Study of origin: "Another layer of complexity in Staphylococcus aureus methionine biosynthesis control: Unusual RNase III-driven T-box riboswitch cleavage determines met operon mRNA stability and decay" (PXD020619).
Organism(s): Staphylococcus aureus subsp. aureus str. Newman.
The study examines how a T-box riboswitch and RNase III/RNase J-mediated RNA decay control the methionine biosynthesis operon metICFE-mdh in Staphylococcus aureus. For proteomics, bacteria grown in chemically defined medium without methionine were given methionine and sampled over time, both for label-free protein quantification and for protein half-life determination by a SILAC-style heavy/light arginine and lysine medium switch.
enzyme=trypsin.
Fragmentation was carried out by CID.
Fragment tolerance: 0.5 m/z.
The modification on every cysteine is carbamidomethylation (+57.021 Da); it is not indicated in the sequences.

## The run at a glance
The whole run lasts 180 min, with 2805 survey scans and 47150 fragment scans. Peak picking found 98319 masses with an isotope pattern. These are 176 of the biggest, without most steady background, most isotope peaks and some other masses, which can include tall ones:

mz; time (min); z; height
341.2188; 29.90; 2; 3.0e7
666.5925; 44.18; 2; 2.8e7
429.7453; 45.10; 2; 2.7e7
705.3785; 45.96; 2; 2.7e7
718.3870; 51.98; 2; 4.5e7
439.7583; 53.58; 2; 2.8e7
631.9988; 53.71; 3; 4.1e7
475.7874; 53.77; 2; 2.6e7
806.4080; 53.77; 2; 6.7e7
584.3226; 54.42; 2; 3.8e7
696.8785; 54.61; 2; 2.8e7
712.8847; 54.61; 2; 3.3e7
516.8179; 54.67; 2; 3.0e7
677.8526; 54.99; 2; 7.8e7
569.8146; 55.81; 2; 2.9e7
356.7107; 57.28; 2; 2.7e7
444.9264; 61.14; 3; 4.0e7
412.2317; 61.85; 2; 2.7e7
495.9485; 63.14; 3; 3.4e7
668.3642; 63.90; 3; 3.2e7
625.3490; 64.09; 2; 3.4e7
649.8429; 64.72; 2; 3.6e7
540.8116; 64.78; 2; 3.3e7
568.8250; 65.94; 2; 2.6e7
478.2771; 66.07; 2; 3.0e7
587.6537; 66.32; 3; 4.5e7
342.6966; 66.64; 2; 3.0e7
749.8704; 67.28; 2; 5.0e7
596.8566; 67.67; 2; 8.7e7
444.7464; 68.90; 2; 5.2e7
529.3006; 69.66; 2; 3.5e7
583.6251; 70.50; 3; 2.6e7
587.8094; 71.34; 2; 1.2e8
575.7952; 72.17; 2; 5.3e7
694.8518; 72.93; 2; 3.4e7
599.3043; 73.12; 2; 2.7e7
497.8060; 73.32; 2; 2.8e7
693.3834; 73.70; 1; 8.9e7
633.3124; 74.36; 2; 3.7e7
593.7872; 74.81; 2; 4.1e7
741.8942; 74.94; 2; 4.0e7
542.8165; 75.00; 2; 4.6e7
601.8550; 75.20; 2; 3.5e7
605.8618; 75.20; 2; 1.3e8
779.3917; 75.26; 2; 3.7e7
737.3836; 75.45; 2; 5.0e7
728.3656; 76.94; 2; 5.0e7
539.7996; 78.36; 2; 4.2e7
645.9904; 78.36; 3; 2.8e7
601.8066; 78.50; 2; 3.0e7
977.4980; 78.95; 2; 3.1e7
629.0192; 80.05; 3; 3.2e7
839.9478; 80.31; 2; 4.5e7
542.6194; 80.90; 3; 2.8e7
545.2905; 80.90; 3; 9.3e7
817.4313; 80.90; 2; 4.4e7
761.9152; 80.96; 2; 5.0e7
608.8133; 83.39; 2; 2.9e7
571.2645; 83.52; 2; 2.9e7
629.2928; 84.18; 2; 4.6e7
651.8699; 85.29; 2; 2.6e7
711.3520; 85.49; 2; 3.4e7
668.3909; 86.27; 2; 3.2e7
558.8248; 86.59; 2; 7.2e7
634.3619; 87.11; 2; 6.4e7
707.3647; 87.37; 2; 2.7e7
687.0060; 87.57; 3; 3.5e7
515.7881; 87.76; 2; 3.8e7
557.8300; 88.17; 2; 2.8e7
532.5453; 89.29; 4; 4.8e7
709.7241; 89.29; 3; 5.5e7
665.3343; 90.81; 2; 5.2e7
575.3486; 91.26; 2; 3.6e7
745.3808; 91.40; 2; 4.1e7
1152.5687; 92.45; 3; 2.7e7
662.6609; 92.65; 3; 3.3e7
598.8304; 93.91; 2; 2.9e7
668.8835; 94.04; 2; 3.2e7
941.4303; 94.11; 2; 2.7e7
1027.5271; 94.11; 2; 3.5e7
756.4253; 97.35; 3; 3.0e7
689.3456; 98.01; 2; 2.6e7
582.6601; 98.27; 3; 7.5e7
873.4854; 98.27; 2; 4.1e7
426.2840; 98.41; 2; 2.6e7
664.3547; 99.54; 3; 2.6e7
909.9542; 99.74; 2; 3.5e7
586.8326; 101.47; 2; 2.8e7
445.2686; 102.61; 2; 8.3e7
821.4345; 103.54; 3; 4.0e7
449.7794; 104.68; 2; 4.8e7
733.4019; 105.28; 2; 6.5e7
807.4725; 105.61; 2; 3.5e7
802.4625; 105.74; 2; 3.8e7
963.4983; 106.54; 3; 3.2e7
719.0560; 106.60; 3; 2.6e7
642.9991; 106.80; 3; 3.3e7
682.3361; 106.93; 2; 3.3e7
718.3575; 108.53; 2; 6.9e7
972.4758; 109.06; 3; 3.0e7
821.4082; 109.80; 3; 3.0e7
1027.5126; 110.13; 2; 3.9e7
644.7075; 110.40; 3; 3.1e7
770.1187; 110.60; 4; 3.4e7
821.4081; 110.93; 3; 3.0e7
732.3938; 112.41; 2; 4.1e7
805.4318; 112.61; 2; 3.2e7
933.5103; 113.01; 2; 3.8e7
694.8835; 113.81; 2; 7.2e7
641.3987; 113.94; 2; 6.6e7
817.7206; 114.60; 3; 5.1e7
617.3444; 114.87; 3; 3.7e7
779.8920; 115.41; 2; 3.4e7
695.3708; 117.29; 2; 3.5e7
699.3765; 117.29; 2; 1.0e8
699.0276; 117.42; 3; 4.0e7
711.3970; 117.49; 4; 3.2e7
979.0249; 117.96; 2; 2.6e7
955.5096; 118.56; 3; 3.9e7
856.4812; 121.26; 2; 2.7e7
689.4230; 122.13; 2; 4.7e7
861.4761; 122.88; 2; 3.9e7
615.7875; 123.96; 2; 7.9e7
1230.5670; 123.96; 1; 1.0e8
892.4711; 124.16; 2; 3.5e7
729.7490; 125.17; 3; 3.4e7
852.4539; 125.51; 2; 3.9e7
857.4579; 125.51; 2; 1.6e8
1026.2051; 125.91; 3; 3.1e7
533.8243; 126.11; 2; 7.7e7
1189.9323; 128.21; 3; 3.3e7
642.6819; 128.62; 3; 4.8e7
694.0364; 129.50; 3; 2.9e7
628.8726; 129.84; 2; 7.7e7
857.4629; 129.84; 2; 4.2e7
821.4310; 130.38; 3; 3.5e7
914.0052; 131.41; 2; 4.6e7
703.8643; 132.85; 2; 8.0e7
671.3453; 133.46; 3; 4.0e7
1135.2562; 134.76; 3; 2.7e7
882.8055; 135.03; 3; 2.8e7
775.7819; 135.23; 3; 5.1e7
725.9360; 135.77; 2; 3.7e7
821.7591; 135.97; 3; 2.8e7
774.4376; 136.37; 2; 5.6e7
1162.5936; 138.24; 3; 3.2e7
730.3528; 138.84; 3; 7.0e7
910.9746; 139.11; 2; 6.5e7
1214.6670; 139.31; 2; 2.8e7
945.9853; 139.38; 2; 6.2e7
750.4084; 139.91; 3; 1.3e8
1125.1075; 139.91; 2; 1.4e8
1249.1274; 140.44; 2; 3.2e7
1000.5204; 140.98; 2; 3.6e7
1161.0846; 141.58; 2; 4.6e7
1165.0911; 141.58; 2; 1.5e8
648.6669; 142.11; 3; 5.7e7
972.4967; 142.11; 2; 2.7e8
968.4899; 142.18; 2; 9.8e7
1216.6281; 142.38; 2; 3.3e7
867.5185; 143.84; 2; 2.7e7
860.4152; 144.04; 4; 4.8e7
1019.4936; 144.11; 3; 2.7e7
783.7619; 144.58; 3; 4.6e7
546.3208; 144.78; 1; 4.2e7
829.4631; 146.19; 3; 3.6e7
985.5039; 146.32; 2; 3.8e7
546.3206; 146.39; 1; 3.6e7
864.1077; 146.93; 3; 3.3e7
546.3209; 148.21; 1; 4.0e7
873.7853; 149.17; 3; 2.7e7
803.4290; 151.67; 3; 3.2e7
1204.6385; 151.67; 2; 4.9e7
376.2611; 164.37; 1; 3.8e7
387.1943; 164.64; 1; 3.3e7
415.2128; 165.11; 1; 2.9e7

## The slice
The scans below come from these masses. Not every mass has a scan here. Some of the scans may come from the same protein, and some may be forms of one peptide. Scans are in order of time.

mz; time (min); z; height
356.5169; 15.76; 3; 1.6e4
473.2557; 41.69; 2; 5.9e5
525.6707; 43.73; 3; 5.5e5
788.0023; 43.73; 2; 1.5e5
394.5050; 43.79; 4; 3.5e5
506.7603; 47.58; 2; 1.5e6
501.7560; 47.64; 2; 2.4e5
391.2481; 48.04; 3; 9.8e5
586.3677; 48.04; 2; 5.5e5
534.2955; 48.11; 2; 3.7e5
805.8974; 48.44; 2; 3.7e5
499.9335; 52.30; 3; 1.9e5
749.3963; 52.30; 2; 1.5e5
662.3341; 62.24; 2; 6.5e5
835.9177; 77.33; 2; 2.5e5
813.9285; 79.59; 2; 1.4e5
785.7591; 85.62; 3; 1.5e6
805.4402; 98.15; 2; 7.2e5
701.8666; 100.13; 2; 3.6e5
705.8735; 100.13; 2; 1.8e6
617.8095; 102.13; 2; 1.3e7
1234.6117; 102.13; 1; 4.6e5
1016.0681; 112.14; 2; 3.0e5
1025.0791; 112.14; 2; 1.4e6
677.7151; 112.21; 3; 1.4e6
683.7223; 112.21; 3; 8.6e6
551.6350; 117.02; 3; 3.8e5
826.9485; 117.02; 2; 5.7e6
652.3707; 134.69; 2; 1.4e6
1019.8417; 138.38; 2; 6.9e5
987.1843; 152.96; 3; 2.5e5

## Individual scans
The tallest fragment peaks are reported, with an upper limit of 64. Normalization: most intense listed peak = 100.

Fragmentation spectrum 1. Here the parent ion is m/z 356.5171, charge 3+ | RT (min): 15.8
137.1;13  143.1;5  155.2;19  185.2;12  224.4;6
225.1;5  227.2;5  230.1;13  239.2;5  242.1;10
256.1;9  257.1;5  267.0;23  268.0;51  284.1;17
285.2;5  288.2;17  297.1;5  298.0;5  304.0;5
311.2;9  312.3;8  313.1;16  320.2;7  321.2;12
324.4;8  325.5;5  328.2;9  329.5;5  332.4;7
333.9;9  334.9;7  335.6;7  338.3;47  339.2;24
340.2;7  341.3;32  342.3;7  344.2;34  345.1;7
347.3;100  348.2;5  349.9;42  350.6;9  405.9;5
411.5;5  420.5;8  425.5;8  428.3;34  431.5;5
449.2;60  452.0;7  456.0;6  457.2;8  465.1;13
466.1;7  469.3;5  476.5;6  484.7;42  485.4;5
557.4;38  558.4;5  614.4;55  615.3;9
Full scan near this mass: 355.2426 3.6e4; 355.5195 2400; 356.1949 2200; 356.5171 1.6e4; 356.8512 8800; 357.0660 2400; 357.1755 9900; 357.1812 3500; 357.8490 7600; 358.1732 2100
Identified fragments: 137.1: y1-H2O; 143.1: a2; 155.2: y1; 350.6: precursor-H2O^3; 449.2: y8^2; 457.2: b9^2; 469.3: y4; 484.7: y9^2
Suggested sequence: VAGYAHEQGK[+8.0142] [almost certain]

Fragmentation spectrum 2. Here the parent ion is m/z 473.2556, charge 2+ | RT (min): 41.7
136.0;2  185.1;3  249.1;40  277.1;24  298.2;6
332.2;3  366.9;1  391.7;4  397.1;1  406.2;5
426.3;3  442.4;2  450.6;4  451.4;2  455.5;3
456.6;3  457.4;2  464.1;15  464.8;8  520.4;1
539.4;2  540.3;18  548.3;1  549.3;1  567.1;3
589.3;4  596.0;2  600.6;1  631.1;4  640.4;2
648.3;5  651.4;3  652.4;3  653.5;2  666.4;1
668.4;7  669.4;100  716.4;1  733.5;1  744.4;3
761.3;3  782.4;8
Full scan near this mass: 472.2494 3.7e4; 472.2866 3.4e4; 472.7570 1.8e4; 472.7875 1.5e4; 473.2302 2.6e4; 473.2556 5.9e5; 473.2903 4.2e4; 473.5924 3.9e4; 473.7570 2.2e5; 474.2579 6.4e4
Identified fragments: 185.1: y1; 249.1: a2; 277.1: b2; 298.2: y2; 391.7: y6^2; 406.2: b3; 426.3: y3; 464.1: precursor-H2O^2; 540.3: y4; 648.3: b5; 651.4: y5-H2O; 669.4: y5; 744.4: b6-NH3; 761.3: b6; 782.4: y6
Suggested sequence: YLENQIR[+10.0083] [almost certain]

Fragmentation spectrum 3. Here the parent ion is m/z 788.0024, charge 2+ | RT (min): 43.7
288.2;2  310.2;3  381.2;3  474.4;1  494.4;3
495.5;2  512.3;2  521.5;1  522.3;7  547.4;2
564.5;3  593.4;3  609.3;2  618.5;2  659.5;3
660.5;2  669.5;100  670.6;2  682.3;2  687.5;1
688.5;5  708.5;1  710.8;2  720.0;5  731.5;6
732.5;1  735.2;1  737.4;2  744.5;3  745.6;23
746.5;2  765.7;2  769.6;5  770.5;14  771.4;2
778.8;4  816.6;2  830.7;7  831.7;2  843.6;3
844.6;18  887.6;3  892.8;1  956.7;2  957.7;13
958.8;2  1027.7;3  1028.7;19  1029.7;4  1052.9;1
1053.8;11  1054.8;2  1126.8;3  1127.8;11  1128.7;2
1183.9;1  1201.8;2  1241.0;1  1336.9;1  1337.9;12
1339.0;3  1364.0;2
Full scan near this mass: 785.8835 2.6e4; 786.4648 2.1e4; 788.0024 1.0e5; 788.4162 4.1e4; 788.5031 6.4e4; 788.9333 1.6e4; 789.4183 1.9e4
Identified fragments: 522.3: y5; 564.5: y11^2; 618.5: b6; 669.5: y13^2; 688.5: y6; 731.5: b7; 732.5: b7+i; 745.6: y7; 746.5: y7+i; 830.7: b8; 831.7: b8+i; 844.6: y8; 887.6: b9; 957.7: y9; 958.8: y9+i; 1028.7: y10; 1029.7: y10+i; 1053.8: b10; 1054.8: b10+i; 1127.8: y11; 1128.7: y11+i; 1337.9: y13; 1339.0: y13+i
Suggested sequence: TK[+8.0142]PIVAIVGR[+10.0083]PNVGK[+8.0142] [almost certain]

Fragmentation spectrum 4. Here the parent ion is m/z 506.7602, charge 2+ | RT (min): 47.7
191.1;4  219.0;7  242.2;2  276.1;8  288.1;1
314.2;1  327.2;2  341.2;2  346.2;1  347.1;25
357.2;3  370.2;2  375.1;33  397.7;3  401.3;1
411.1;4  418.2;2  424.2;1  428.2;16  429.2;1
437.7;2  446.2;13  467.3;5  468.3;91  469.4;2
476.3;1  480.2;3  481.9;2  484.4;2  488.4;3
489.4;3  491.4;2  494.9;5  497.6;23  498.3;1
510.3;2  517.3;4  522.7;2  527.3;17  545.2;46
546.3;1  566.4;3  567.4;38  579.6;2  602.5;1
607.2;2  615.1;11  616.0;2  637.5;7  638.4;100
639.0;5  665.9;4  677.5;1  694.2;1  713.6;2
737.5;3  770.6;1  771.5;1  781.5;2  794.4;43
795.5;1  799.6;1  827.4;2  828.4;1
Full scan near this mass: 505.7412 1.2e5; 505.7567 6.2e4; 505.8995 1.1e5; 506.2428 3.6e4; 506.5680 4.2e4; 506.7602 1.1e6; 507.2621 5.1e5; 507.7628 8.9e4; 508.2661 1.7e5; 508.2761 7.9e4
Identified fragments: 191.1: a2; 219.0: b2; 276.1: b3; 347.1: a4; 357.2: b4-H2O; 375.1: b4; 428.2: b5-H2O; 429.2: b5-H2O+i; 446.2: b5; 468.3: y4; 469.4: y4+i; 497.6: precursor-H2O^2; 517.3: a6; 527.3: b6-H2O; 545.2: b6; 546.3: b6+i; 567.4: y5; 638.4: y6; 737.5: y7; 794.4: y8; 795.5: y8+i
Suggested sequence: SMGVAVPEGR[+10.0083] [almost certain]

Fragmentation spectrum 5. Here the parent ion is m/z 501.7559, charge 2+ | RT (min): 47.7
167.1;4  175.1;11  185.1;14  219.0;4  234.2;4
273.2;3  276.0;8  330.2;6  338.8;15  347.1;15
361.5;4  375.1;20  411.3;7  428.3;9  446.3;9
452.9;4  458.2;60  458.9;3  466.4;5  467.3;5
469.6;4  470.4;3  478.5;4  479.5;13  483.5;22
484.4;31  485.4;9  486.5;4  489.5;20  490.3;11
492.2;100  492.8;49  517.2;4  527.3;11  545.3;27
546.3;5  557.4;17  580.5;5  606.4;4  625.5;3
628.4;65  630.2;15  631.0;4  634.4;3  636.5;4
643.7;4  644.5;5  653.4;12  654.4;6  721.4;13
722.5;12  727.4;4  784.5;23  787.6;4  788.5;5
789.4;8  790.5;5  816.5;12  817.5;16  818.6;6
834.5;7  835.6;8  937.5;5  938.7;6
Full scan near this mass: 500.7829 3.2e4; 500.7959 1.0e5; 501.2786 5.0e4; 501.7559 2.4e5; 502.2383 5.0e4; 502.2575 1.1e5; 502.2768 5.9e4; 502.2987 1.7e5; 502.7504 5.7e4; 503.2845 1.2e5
Compared with scan 4, this peptide measures about 10.01 Da lighter. Recurring here: that scan's b2, b3, b4, b5 and b6. Moved by the same mass: scan 4's y4 to 458.2, y5 to 557.4, y6 to 628.4, y7 to 727.4, y8 to 784.5.
Identified fragments: 175.1: y1; 219.0: b2; 276.0: b3; 347.1: a4; 375.1: b4; 428.3: b5-H2O; 446.3: b5; 458.2: y4; 492.8: precursor-H2O^2; 527.3: b6-H2O; 545.3: b6; 546.3: b6+i; 557.4: y5; 628.4: y6; 727.4: y7; 784.5: y8
Suggested sequence: SMGVAVPEGR [almost certain]

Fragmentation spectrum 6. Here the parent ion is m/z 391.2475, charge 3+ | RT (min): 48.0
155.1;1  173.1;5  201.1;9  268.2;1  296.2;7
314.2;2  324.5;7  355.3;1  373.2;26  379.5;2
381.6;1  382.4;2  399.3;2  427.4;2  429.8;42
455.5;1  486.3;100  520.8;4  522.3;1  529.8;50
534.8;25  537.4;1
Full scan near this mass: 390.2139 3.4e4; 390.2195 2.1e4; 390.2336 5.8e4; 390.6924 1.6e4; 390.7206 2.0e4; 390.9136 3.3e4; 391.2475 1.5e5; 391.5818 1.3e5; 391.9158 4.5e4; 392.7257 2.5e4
Identified fragments: 173.1: a2; 201.1: b2; 296.2: b3-H2O; 324.5: y9^3; 373.2: y7^2; 427.4: b4; 429.8: y8^2; 486.3: y9^2; 520.8: y10-H2O^2; 529.8: y10^2
Suggested sequence: LSIIGR[+10.0083]PNVGK[+8.0142] [almost certain]

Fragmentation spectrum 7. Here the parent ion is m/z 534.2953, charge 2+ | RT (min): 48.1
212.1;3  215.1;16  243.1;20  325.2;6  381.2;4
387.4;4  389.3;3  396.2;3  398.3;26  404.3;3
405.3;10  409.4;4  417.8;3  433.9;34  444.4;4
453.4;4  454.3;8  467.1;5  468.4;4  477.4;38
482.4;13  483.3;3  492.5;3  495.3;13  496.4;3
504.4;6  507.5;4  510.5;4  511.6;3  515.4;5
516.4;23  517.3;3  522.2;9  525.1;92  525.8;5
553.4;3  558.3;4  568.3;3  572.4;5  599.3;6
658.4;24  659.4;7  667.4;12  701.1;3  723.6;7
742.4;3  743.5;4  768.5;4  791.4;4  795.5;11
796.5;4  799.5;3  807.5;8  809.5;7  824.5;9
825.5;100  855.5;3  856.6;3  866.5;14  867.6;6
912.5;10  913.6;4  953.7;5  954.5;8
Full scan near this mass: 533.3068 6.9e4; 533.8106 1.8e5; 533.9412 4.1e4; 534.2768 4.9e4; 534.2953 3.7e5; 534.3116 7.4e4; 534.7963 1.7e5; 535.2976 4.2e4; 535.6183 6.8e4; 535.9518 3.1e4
Identified fragments: 212.1: y2; 215.1: a2; 243.1: b2; 325.2: y3; 454.3: y4; 525.1: precursor-H2O^2; 553.4: y5; 667.4: y6; 743.5: b7; 768.5: y7; 807.5: y8-H2O; 825.5: y8; 856.6: b8; 954.5: y9
Suggested sequence: LEGTNVELGK[+8.0142] [almost certain]

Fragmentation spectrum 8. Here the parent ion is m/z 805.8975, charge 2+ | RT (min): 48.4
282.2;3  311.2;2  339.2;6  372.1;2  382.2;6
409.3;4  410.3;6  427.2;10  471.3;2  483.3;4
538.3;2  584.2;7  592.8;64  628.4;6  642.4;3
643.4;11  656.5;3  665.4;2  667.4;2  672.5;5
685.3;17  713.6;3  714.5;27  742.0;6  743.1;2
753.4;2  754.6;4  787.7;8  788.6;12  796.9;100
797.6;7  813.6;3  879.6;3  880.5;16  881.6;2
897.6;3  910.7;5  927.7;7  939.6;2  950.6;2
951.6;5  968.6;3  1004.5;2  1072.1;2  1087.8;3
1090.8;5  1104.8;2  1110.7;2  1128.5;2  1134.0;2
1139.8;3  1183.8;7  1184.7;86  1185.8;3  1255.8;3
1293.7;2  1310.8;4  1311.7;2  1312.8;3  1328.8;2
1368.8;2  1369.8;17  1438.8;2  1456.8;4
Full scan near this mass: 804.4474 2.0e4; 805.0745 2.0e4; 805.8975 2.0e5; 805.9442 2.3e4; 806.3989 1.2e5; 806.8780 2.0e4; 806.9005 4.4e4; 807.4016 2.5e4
Identified fragments: 282.2: b3-NH3; 339.2: b4-NH3; 382.2: y3; 409.3: b5-H2O; 410.3: b5-NH3; 427.2: b5; 483.3: y4; 592.8: y10^2; 628.4: y11^2; 643.4: y5; 667.4: b7-NH3; 685.3: y13^2; 714.5: y6; 742.0: y14^2; 796.9: precursor-H2O^2; 813.6: y7; 879.6: b9-H2O; 880.5: b9-NH3; 881.6: b9-NH3+i; 897.6: b9; 927.7: y8; 950.6: b10-H2O; 951.6: b10-NH3; 968.6: b10; 1128.5: b11; 1184.7: y10; 1185.8: y10+i; 1255.8: y11; 1310.8: b13-H2O; 1312.8: y12; 1328.8: b13; 1369.8: y13; 1438.8: b14-H2O; 1456.8: b14
Suggested sequence: QIGGAPCNVACTVQK[+8.0142] [almost certain]

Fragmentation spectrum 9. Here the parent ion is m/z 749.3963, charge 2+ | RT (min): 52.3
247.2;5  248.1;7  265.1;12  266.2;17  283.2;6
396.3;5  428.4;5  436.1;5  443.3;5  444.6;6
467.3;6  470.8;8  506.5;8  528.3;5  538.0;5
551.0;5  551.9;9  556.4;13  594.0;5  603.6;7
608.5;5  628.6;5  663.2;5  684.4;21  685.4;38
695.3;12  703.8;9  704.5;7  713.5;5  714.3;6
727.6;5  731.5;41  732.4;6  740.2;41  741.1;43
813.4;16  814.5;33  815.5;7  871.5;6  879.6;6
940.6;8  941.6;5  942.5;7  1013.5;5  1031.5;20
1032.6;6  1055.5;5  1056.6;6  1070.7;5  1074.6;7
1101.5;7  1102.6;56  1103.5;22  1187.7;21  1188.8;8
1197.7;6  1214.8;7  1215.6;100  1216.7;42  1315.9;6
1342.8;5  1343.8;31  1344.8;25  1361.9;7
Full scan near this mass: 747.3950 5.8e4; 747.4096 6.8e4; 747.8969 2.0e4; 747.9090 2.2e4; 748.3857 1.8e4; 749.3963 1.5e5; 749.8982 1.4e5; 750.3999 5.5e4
Identified fragments: 265.1: y2-H2O; 266.2: y2-NH3; 283.2: y2; 396.3: y3; 443.3: b3; 467.3: y4; 551.9: b9^2; 556.4: b4; 684.4: y6; 685.4: b5; 740.2: precursor-H2O^2; 813.4: y7; 814.5: b6; 815.5: b6+i; 871.5: b7; 942.5: y8; 1013.5: b8-H2O; 1031.5: b8; 1032.6: b8+i; 1055.5: y9; 1074.6: a9; 1102.6: b9; 1103.5: b9+i; 1187.7: a10; 1197.7: b10-H2O; 1215.6: b10; 1216.7: b10+i; 1343.8: b11; 1344.8: b11+i
Suggested sequence: R[+10.0083]LYIEEGCAIQK[+8.0142] [almost certain]

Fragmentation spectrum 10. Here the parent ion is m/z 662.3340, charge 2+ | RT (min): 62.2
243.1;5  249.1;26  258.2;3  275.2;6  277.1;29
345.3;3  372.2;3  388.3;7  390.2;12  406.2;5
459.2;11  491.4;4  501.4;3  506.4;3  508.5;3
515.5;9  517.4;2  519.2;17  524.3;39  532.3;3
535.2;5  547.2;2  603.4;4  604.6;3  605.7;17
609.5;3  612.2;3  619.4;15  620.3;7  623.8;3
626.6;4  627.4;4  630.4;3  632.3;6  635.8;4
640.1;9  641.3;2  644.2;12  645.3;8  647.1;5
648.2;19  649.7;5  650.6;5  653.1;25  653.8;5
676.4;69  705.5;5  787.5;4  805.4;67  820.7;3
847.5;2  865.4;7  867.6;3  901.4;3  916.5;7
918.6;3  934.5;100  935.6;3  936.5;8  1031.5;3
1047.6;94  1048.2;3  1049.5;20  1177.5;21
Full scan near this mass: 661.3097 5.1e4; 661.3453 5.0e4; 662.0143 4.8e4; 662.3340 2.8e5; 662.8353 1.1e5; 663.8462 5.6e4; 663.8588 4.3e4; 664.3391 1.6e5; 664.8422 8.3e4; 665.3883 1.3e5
Identified fragments: 249.1: a2; 258.2: y2-NH3; 275.2: y2; 277.1: b2; 372.2: b3-H2O; 388.3: y3; 390.2: b3; 459.2: y4; 501.4: b4-H2O; 515.5: y9-H2O^2; 519.2: b4; 524.3: y9^2; 605.7: y10^2; 619.4: y5; 648.2: b5; 653.1: precursor-H2O^2; 676.4: y6; 805.4: y7; 865.4: b7; 934.5: y8; 935.6: y8+i; 936.5: b8; 1031.5: b9-H2O; 1047.6: y9; 1049.5: b9; 1177.5: b10
Suggested sequence: LYIEEGCAIQK [almost certain]

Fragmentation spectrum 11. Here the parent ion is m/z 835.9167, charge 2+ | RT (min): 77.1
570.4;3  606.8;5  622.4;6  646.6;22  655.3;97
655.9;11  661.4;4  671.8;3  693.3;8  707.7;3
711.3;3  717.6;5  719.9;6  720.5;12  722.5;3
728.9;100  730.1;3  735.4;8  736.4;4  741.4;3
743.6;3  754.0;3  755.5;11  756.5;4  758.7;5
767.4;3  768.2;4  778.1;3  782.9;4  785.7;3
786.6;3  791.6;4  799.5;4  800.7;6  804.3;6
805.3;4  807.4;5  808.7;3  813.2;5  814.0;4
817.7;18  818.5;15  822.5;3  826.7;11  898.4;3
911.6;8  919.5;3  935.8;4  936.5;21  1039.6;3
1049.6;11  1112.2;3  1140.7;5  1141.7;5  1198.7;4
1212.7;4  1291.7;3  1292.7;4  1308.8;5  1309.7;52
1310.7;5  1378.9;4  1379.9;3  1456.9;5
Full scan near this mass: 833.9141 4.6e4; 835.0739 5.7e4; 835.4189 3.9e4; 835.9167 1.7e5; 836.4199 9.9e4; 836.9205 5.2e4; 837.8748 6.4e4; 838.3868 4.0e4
Identified fragments: 606.8: y10^2; 646.6: y11-H2O^2; 655.3: y11^2; 693.3: y6; 717.6: b6-H2O; 728.9: y12^2; 735.4: b6; 736.4: b6+i; 822.5: y7; 826.7: precursor-H2O^2; 919.5: y8-NH3; 936.5: y8; 1049.6: y9 or b9; 1212.7: y10; 1291.7: y11-H2O; 1292.7: y11-NH3; 1309.7: y11; 1310.7: y11+i
Suggested sequence: TLFPYINEASENHK[+8.0142] [almost certain]

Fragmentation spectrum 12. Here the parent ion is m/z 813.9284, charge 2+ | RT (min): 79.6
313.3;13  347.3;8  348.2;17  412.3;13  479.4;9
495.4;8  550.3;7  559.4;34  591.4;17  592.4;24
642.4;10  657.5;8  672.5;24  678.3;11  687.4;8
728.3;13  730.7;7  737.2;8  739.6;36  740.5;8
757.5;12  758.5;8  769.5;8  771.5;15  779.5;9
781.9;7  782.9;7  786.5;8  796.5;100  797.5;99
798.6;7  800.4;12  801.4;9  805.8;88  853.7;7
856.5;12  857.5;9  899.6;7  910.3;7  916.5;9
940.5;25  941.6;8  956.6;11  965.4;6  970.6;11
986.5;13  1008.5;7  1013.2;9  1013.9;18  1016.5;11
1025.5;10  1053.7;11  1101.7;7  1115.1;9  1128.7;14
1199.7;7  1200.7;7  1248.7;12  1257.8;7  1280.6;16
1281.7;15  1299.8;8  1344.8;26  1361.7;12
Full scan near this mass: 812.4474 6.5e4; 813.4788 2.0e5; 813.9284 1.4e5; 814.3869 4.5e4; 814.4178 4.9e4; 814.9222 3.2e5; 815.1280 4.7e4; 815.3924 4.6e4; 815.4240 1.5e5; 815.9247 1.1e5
Identified fragments: 495.4: y4; 592.4: y5-H2O; 672.5: b7; 739.6: y6-H2O; 740.5: y6-H2O+i; 757.5: y6; 771.5: b8; 853.7: b9-NH3; 856.5: y7
Suggested sequence: TLNANGTVVFDPNVR[+10.0083] [less likely] / EGRYAYSLPKSDIK [less likely]
Another sequence also explains some of the peaks.

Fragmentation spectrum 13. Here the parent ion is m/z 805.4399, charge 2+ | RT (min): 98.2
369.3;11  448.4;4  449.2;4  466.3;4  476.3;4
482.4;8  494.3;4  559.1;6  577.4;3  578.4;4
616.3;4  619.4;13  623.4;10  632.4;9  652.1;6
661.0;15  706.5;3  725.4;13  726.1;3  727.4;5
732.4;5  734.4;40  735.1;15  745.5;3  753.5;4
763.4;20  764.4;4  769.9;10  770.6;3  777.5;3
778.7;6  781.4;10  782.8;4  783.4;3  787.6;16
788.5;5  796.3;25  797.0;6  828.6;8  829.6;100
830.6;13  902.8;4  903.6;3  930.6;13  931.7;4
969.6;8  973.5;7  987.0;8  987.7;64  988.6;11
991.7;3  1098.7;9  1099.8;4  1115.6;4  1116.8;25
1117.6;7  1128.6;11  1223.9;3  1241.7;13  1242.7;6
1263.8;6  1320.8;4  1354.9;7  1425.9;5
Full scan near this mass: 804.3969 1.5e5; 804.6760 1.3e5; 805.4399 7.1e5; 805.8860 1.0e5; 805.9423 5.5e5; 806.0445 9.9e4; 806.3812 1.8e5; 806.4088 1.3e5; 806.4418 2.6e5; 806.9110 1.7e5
Identified fragments: 369.3: y3; 466.3: a5; 476.3: b5-H2O; 482.4: y4; 494.3: b5; 559.1: y10^2; 619.4: y5; 623.4: b6; 632.4: y11^2; 661.0: y12^2; 732.4: y6; 734.4: y13^2; 753.5: a8; 763.4: b8-H2O; 764.4: b8-H2O+i; 769.9: y14^2; 781.4: b8; 796.3: precursor-H2O^2; 829.6: y7; 830.6: y7+i; 930.6: y8; 931.7: y8+i; 969.6: y9-H2O; 973.5: b10-H2O; 987.7: y9; 988.6: y9+i; 991.7: b10; 1098.7: y10-H2O; 1099.8: y10-H2O+i; 1116.8: y10; 1117.6: y10+i; 1128.6: b11; 1241.7: b12; 1242.7: b12+i; 1263.8: y11; 1320.8: y12; 1354.9: b13; 1425.9: b14
Suggested sequence: AAFGFEGTPIHIIAR[+10.0083] [almost certain]

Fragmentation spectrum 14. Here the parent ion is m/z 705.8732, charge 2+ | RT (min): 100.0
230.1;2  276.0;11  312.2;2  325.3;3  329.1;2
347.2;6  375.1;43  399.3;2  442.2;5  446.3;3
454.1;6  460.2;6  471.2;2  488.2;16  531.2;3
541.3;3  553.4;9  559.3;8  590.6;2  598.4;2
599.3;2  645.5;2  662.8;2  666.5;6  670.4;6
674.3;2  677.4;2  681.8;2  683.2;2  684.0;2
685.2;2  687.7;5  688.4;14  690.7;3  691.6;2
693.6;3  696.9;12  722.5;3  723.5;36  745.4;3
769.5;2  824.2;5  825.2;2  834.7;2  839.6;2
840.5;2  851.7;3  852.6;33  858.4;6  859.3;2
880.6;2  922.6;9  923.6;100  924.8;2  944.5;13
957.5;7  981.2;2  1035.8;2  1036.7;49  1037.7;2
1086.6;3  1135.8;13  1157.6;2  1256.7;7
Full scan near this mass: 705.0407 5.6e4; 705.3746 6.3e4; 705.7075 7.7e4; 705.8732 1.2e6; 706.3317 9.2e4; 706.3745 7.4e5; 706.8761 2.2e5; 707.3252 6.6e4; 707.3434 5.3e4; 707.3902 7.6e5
Identified fragments: 276.0: b2; 325.3: y3; 347.2: a3; 375.1: b3; 460.2: a4; 488.2: b4; 531.2: a5; 541.3: b5-H2O; 553.4: y5; 559.3: b5; 666.5: y6; 670.4: b6-H2O; 688.4: b6; 696.9: precursor-H2O^2; 723.5: y7; 745.4: b7; 852.6: y8; 858.4: b8; 859.3: b8+i; 923.6: y9; 957.5: b9; 1036.7: y10; 1037.7: y10+i; 1086.6: b10; 1135.8: y11; 1157.6: b11; 1256.7: b12
Suggested sequence: CDVIAEGIVEAVK[+8.0142] [almost certain]

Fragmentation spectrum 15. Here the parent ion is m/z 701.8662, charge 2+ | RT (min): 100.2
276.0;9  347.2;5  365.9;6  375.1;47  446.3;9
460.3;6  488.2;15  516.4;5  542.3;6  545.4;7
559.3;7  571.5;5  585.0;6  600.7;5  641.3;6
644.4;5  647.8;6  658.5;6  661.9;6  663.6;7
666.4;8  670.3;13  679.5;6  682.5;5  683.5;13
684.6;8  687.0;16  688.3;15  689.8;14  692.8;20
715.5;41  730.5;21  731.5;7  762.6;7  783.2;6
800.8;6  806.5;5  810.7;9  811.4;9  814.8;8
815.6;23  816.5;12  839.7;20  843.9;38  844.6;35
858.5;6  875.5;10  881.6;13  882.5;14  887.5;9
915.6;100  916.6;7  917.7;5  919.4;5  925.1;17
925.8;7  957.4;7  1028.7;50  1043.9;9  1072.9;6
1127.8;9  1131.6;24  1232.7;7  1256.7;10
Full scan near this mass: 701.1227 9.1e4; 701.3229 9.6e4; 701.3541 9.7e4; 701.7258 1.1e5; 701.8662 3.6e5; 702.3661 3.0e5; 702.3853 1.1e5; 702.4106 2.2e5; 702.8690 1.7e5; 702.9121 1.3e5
Against scan 14, the neutral mass is about 8.01 Da lighter. Recurring here: scan 14's b2, b3, b4, b5, b6, b8, b9 and b12. Shifted by that mass: that scan's y5 to 545.4, y6 to 658.5, y7 to 715.5, y8 to 844.6, y9 to 915.6.
Identified fragments: 276.0: b2; 347.2: a3; 375.1: b3; 446.3: y4; 460.3: a4; 488.2: b4; 545.4: y5; 559.3: b5; 658.5: y6; 670.3: b6-H2O; 688.3: b6; 692.8: precursor-H2O^2; 715.5: y7; 844.6: y8; 858.5: b8; 915.6: y9; 916.6: y9+i; 957.4: b9; 1028.7: y10; 1127.8: y11; 1256.7: b12
Suggested sequence: CDVIAEGIVEAVK [almost certain]

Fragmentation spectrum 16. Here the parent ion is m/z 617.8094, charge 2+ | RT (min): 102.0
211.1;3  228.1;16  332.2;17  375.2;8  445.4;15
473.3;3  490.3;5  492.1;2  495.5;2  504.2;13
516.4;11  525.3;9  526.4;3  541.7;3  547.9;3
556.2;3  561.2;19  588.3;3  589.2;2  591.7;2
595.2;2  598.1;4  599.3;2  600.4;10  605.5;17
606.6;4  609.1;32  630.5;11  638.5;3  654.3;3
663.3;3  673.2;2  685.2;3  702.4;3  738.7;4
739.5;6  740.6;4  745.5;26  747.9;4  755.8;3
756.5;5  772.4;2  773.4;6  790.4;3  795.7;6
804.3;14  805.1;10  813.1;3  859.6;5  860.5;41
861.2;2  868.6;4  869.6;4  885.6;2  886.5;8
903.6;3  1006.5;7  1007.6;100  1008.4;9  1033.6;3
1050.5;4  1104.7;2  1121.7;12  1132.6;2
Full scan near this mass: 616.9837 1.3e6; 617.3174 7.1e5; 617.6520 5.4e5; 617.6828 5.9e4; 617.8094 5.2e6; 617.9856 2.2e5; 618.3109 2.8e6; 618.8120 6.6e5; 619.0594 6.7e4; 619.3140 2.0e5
Identified fragments: 211.1: b2-NH3; 228.1: b2; 332.2: y2; 375.2: b3; 445.4: y3; 473.3: b4-NH3; 490.3: b4; 504.2: y8^2; 516.4: y4; 561.2: y9^2; 588.3: b5-NH3; 605.5: b5; 606.6: b5+i; 609.1: precursor-H2O^2; 630.5: y5; 702.4: b6-NH3; 745.5: y6; 772.4: b7-H2O; 773.4: b7-NH3; 790.4: b7; 860.5: y7; 886.5: b8-NH3; 903.6: b8; 1007.6: y8; 1033.6: b9-NH3; 1050.5: b9; 1121.7: y9
Suggested sequence: INFDDNALFR[+10.0083] [almost certain]

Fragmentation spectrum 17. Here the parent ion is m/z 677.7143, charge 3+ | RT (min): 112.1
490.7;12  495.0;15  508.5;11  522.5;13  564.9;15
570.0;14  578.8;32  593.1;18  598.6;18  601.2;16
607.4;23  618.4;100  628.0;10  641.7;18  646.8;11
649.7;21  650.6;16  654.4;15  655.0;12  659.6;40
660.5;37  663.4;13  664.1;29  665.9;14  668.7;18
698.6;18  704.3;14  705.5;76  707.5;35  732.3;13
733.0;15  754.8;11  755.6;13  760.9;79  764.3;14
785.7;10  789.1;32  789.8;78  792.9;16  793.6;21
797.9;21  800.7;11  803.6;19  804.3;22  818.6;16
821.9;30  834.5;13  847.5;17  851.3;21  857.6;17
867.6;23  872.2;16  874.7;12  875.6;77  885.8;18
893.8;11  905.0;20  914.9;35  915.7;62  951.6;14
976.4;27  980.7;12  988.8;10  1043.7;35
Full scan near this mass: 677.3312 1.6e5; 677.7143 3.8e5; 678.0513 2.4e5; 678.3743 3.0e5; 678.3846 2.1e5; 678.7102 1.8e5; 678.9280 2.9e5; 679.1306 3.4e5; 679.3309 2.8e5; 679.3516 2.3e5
Identified fragments: 495.0: y9^2; 522.5: b9^2; 578.8: b10^2; 593.1: y11^2; 607.4: b11^2; 618.4: y5; 664.1: b12^2; 705.5: y6; 818.6: y7; 821.9: y15^2; 847.5: b7; 875.6: y8; 893.8: b16^2; 988.8: y9; 1043.7: b9
Suggested sequence: IFKETIDPVIGLSPFQAR [almost certain]

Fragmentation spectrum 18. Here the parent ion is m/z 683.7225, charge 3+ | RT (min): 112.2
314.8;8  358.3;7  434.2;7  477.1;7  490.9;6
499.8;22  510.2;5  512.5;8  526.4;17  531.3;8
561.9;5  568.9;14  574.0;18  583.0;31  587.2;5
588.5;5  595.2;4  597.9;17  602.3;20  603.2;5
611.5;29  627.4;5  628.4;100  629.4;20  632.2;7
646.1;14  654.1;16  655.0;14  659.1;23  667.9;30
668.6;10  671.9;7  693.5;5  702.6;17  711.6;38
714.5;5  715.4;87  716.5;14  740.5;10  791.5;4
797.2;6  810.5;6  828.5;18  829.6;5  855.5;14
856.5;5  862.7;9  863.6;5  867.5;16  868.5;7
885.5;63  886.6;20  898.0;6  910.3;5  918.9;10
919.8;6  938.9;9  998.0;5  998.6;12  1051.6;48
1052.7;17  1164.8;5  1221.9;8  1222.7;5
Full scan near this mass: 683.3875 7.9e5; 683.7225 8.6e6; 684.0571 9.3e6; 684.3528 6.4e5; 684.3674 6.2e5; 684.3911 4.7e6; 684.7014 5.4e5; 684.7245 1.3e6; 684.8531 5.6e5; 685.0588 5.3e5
Identified fragments: 358.3: y6^2; 490.9: y9-H2O^2; 499.8: y9^2; 526.4: b4; 531.3: y4; 574.0: b10-H2O^2; 583.0: b10^2; 597.9: y11^2; 602.3: b11-H2O^2; 611.5: b11^2; 627.4: b5; 628.4: y5; 629.4: y5+i; 646.1: y17^3; 659.1: b12-H2O^2; 667.9: b12^2; 702.6: b13-H2O^2; 711.6: b13^2; 715.4: y6; 716.5: y6+i; 740.5: b6; 810.5: y7-H2O; 828.5: y7; 829.6: y7+i; 855.5: b7; 856.5: b7+i; 867.5: y8-H2O; 885.5: y8; 886.6: y8+i; 998.6: y9; 1051.6: b9; 1052.7: b9+i; 1164.8: b10; 1221.9: b11; 1222.7: b11+i
Suggested sequence: IFK[+8.0142]ETIDPVIGLSPFQAR[+10.0083] [almost certain]

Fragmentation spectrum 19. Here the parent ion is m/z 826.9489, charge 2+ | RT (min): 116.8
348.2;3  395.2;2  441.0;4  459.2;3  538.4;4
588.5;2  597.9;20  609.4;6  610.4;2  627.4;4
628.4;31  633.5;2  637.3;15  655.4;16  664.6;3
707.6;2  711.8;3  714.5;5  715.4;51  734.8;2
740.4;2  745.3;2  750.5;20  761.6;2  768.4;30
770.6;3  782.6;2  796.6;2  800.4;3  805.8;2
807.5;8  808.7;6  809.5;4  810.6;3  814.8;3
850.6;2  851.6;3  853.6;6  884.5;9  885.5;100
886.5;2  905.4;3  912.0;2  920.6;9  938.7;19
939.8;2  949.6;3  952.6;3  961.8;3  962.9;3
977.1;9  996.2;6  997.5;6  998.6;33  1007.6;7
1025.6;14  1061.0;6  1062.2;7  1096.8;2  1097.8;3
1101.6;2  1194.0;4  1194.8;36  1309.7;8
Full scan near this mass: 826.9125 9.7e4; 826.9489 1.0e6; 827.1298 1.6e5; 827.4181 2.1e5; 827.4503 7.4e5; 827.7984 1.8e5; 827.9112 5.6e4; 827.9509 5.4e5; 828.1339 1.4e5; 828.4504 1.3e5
Compared with scan 18, the neutral mass is about 396.26 Da lighter. Shared peaks include scan 18's y5, y6, y8, y9 and y11^2. Moved by the same mass: that scan's b7 to 459.2 (b4 here), b9 to 655.4 (b6 here), b10 to 768.4 (b7 here).
Identified fragments: 459.2: b4; 538.4: b5-H2O; 597.9: y11^2; 627.4: a6; 628.4: y5; 637.3: b6-H2O; 655.4: b6; 715.4: y6; 750.5: b7-H2O; 768.4: b7; 807.5: b8-H2O; 885.5: y8; 886.5: y8+i; 920.6: b9-H2O; 938.7: b9; 939.8: b9+i; 998.6: y9; 1007.6: b10-H2O; 1025.6: b10; 1097.8: y10; 1194.8: y11; 1309.7: y12
Suggested sequence: ETIDPVIGLSPFQAR[+10.0083] [almost certain]

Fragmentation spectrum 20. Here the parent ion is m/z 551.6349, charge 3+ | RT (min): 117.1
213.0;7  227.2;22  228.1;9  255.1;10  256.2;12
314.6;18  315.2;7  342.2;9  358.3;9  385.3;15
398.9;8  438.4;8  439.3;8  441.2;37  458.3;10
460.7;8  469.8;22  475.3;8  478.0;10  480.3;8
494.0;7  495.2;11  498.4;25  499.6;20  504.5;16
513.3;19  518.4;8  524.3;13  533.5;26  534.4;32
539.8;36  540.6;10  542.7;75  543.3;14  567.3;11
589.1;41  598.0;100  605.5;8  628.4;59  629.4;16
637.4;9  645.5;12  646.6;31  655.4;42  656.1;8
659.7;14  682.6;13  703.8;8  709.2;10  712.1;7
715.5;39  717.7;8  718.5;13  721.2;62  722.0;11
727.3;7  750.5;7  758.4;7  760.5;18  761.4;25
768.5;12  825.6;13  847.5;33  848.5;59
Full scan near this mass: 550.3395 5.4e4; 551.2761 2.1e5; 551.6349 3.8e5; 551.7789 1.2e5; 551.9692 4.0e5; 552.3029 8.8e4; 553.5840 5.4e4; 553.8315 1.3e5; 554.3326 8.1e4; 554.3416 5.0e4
The same neutral mass as scan 19, in a different charge state and at about the same time. The peaks in common include scan 19's b7, y5, y6 and y11^2.
Identified fragments: 213.0: b2-H2O; 256.2: y2; 441.2: b4-H2O; 460.7: b9-H2O^2; 469.8: b9^2; 513.3: b10^2 or y4-H2O; 598.0: y11^2; 628.4: y5; 629.4: y5+i; 637.4: b6-H2O; 655.4: b6 or y12^2; 712.1: y13^2; 715.5: y6; 750.5: b7-H2O; 768.5: b7; 825.6: b8
Suggested sequence: ETIDPVIGLSPFQAR[+10.0083] [almost certain]

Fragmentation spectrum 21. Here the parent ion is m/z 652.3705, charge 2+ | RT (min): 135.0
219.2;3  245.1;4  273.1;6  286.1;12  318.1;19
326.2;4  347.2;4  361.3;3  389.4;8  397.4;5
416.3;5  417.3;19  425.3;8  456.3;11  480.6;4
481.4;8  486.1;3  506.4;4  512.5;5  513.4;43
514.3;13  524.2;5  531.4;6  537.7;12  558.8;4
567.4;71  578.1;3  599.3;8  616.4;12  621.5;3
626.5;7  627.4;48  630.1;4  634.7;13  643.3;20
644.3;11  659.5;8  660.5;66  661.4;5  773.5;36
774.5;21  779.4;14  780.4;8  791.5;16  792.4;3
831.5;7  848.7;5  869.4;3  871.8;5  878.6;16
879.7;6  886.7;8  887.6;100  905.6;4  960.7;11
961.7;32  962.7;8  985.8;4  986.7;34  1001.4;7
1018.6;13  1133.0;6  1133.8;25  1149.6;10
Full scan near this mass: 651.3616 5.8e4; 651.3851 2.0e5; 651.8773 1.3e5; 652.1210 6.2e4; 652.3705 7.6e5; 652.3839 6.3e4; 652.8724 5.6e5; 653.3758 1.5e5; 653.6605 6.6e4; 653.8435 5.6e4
Identified fragments: 286.1: y2; 318.1: b3; 389.4: a4; 417.3: b4; 456.3: y4; 513.4: y5; 531.4: b5; 567.4: y10^2; 616.4: a6; 626.5: b6-H2O; 627.4: b6-NH3; 660.5: y6; 661.4: y6+i; 773.5: y7; 791.5: b7; 792.4: b7+i; 831.5: b8-NH3; 887.6: y8; 905.6: b9; 986.7: y9; 1018.6: b10; 1133.8: y10; 1149.6: b11
Suggested sequence: GIFVNIFGGIMK[+8.0142] [almost certain]

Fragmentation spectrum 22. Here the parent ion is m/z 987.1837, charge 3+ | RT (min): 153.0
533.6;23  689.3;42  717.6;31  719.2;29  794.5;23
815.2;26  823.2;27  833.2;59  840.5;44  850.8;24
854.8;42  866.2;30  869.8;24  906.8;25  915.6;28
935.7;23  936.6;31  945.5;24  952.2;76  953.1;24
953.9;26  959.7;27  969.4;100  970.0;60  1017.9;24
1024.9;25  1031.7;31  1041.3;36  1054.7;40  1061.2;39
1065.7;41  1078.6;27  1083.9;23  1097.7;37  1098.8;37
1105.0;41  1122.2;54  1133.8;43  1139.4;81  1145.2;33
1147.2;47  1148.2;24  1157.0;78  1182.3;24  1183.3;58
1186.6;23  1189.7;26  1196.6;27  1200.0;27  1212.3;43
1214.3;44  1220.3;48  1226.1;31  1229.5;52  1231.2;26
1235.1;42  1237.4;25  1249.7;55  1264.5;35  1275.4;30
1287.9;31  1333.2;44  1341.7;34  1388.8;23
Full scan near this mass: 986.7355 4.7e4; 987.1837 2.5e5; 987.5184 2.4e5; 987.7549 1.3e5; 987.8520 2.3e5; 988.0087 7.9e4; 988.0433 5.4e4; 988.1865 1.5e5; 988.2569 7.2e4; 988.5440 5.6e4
Identified fragments: 717.6: y6; 833.2: y14^2; 840.5: b8; 936.6: b17^2; 953.9: y16^2; 959.7: y8; 1054.7: b10; 1065.7: b19^2; 1122.2: b20^2; 1214.3: b22^2; 1287.9: b23^2; 1388.8: y12
Suggested sequence: ILATDVLNLTQLFENEGEEILAFSNR[+10.0083] [more likely than not]

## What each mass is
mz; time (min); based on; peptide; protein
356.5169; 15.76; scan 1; VAGYAHEQGK[+8.0142]; der
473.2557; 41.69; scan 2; YLENQIR[+10.0083]; der
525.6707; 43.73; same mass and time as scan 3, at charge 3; TK[+8.0142]PIVAIVGR[+10.0083]PNVGK[+8.0142]; der
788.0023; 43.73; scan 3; TK[+8.0142]PIVAIVGR[+10.0083]PNVGK[+8.0142]; der
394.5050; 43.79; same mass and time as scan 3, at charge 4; TK[+8.0142]PIVAIVGR[+10.0083]PNVGK[+8.0142]; der
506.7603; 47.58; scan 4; SMGVAVPEGR[+10.0083]; sucC
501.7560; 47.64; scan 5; SMGVAVPEGR; sucC
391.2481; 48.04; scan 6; LSIIGR[+10.0083]PNVGK[+8.0142]; der
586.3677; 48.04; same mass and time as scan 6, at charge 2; LSIIGR[+10.0083]PNVGK[+8.0142]; der
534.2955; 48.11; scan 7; LEGTNVELGK[+8.0142]; sucC
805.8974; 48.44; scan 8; QIGGAPCNVACTVQK[+8.0142]; Uncharacterized protein (A0A0H3K9I5)
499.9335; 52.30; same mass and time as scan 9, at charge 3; R[+10.0083]LYIEEGCAIQK[+8.0142]; sucC
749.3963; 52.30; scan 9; R[+10.0083]LYIEEGCAIQK[+8.0142]; sucC
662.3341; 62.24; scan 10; LYIEEGCAIQK; sucC
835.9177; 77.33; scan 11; TLFPYINEASENHK[+8.0142]; der
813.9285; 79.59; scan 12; TLNANGTVVFDPNVR[+10.0083] (only a guess); Uncharacterized protein (A0A0H3K9I5), if the peptide is right
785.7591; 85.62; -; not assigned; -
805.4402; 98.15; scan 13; AAFGFEGTPIHIIAR[+10.0083]; der
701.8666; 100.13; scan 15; CDVIAEGIVEAVK; sucC
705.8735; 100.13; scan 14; CDVIAEGIVEAVK[+8.0142]; sucC
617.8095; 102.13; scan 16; INFDDNALFR[+10.0083]; sucC
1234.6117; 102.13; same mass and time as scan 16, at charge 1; INFDDNALFR[+10.0083]; sucC
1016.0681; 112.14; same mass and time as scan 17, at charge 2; IFKETIDPVIGLSPFQAR; sucC
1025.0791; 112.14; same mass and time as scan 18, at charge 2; IFK[+8.0142]ETIDPVIGLSPFQAR[+10.0083]; sucC
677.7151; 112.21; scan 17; IFKETIDPVIGLSPFQAR; sucC
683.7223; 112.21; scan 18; IFK[+8.0142]ETIDPVIGLSPFQAR[+10.0083]; sucC
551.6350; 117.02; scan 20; ETIDPVIGLSPFQAR[+10.0083]; sucC
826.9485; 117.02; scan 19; ETIDPVIGLSPFQAR[+10.0083]; sucC
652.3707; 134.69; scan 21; GIFVNIFGGIMK[+8.0142]; sucC
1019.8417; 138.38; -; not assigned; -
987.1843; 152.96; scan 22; ILATDVLNLTQLFENEGEEILAFSNR[+10.0083] (uncertain); Uncharacterized protein (A0A0H3K9I5), if the peptide is right

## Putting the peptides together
- Scans 1, 2, 3, 6, 11 and 13: 6 peptides of GTPase Der (der, A6QH24). These scans cover residues 2-16, 178-188, 278-287, 338-351 and 412-433 of its 436 residues.
- Scans 4, 5, 7, 9, 10, 14, 15, 16, 17, 18, 19, 20 and 21: 9 peptides of Succinate--CoA ligase [ADP-forming] subunit beta (sucC, A6QGE5). These scans cover residues 14-23, 95-106, 144-161, 216-225, 313-337 and 349-358 of its 388 residues.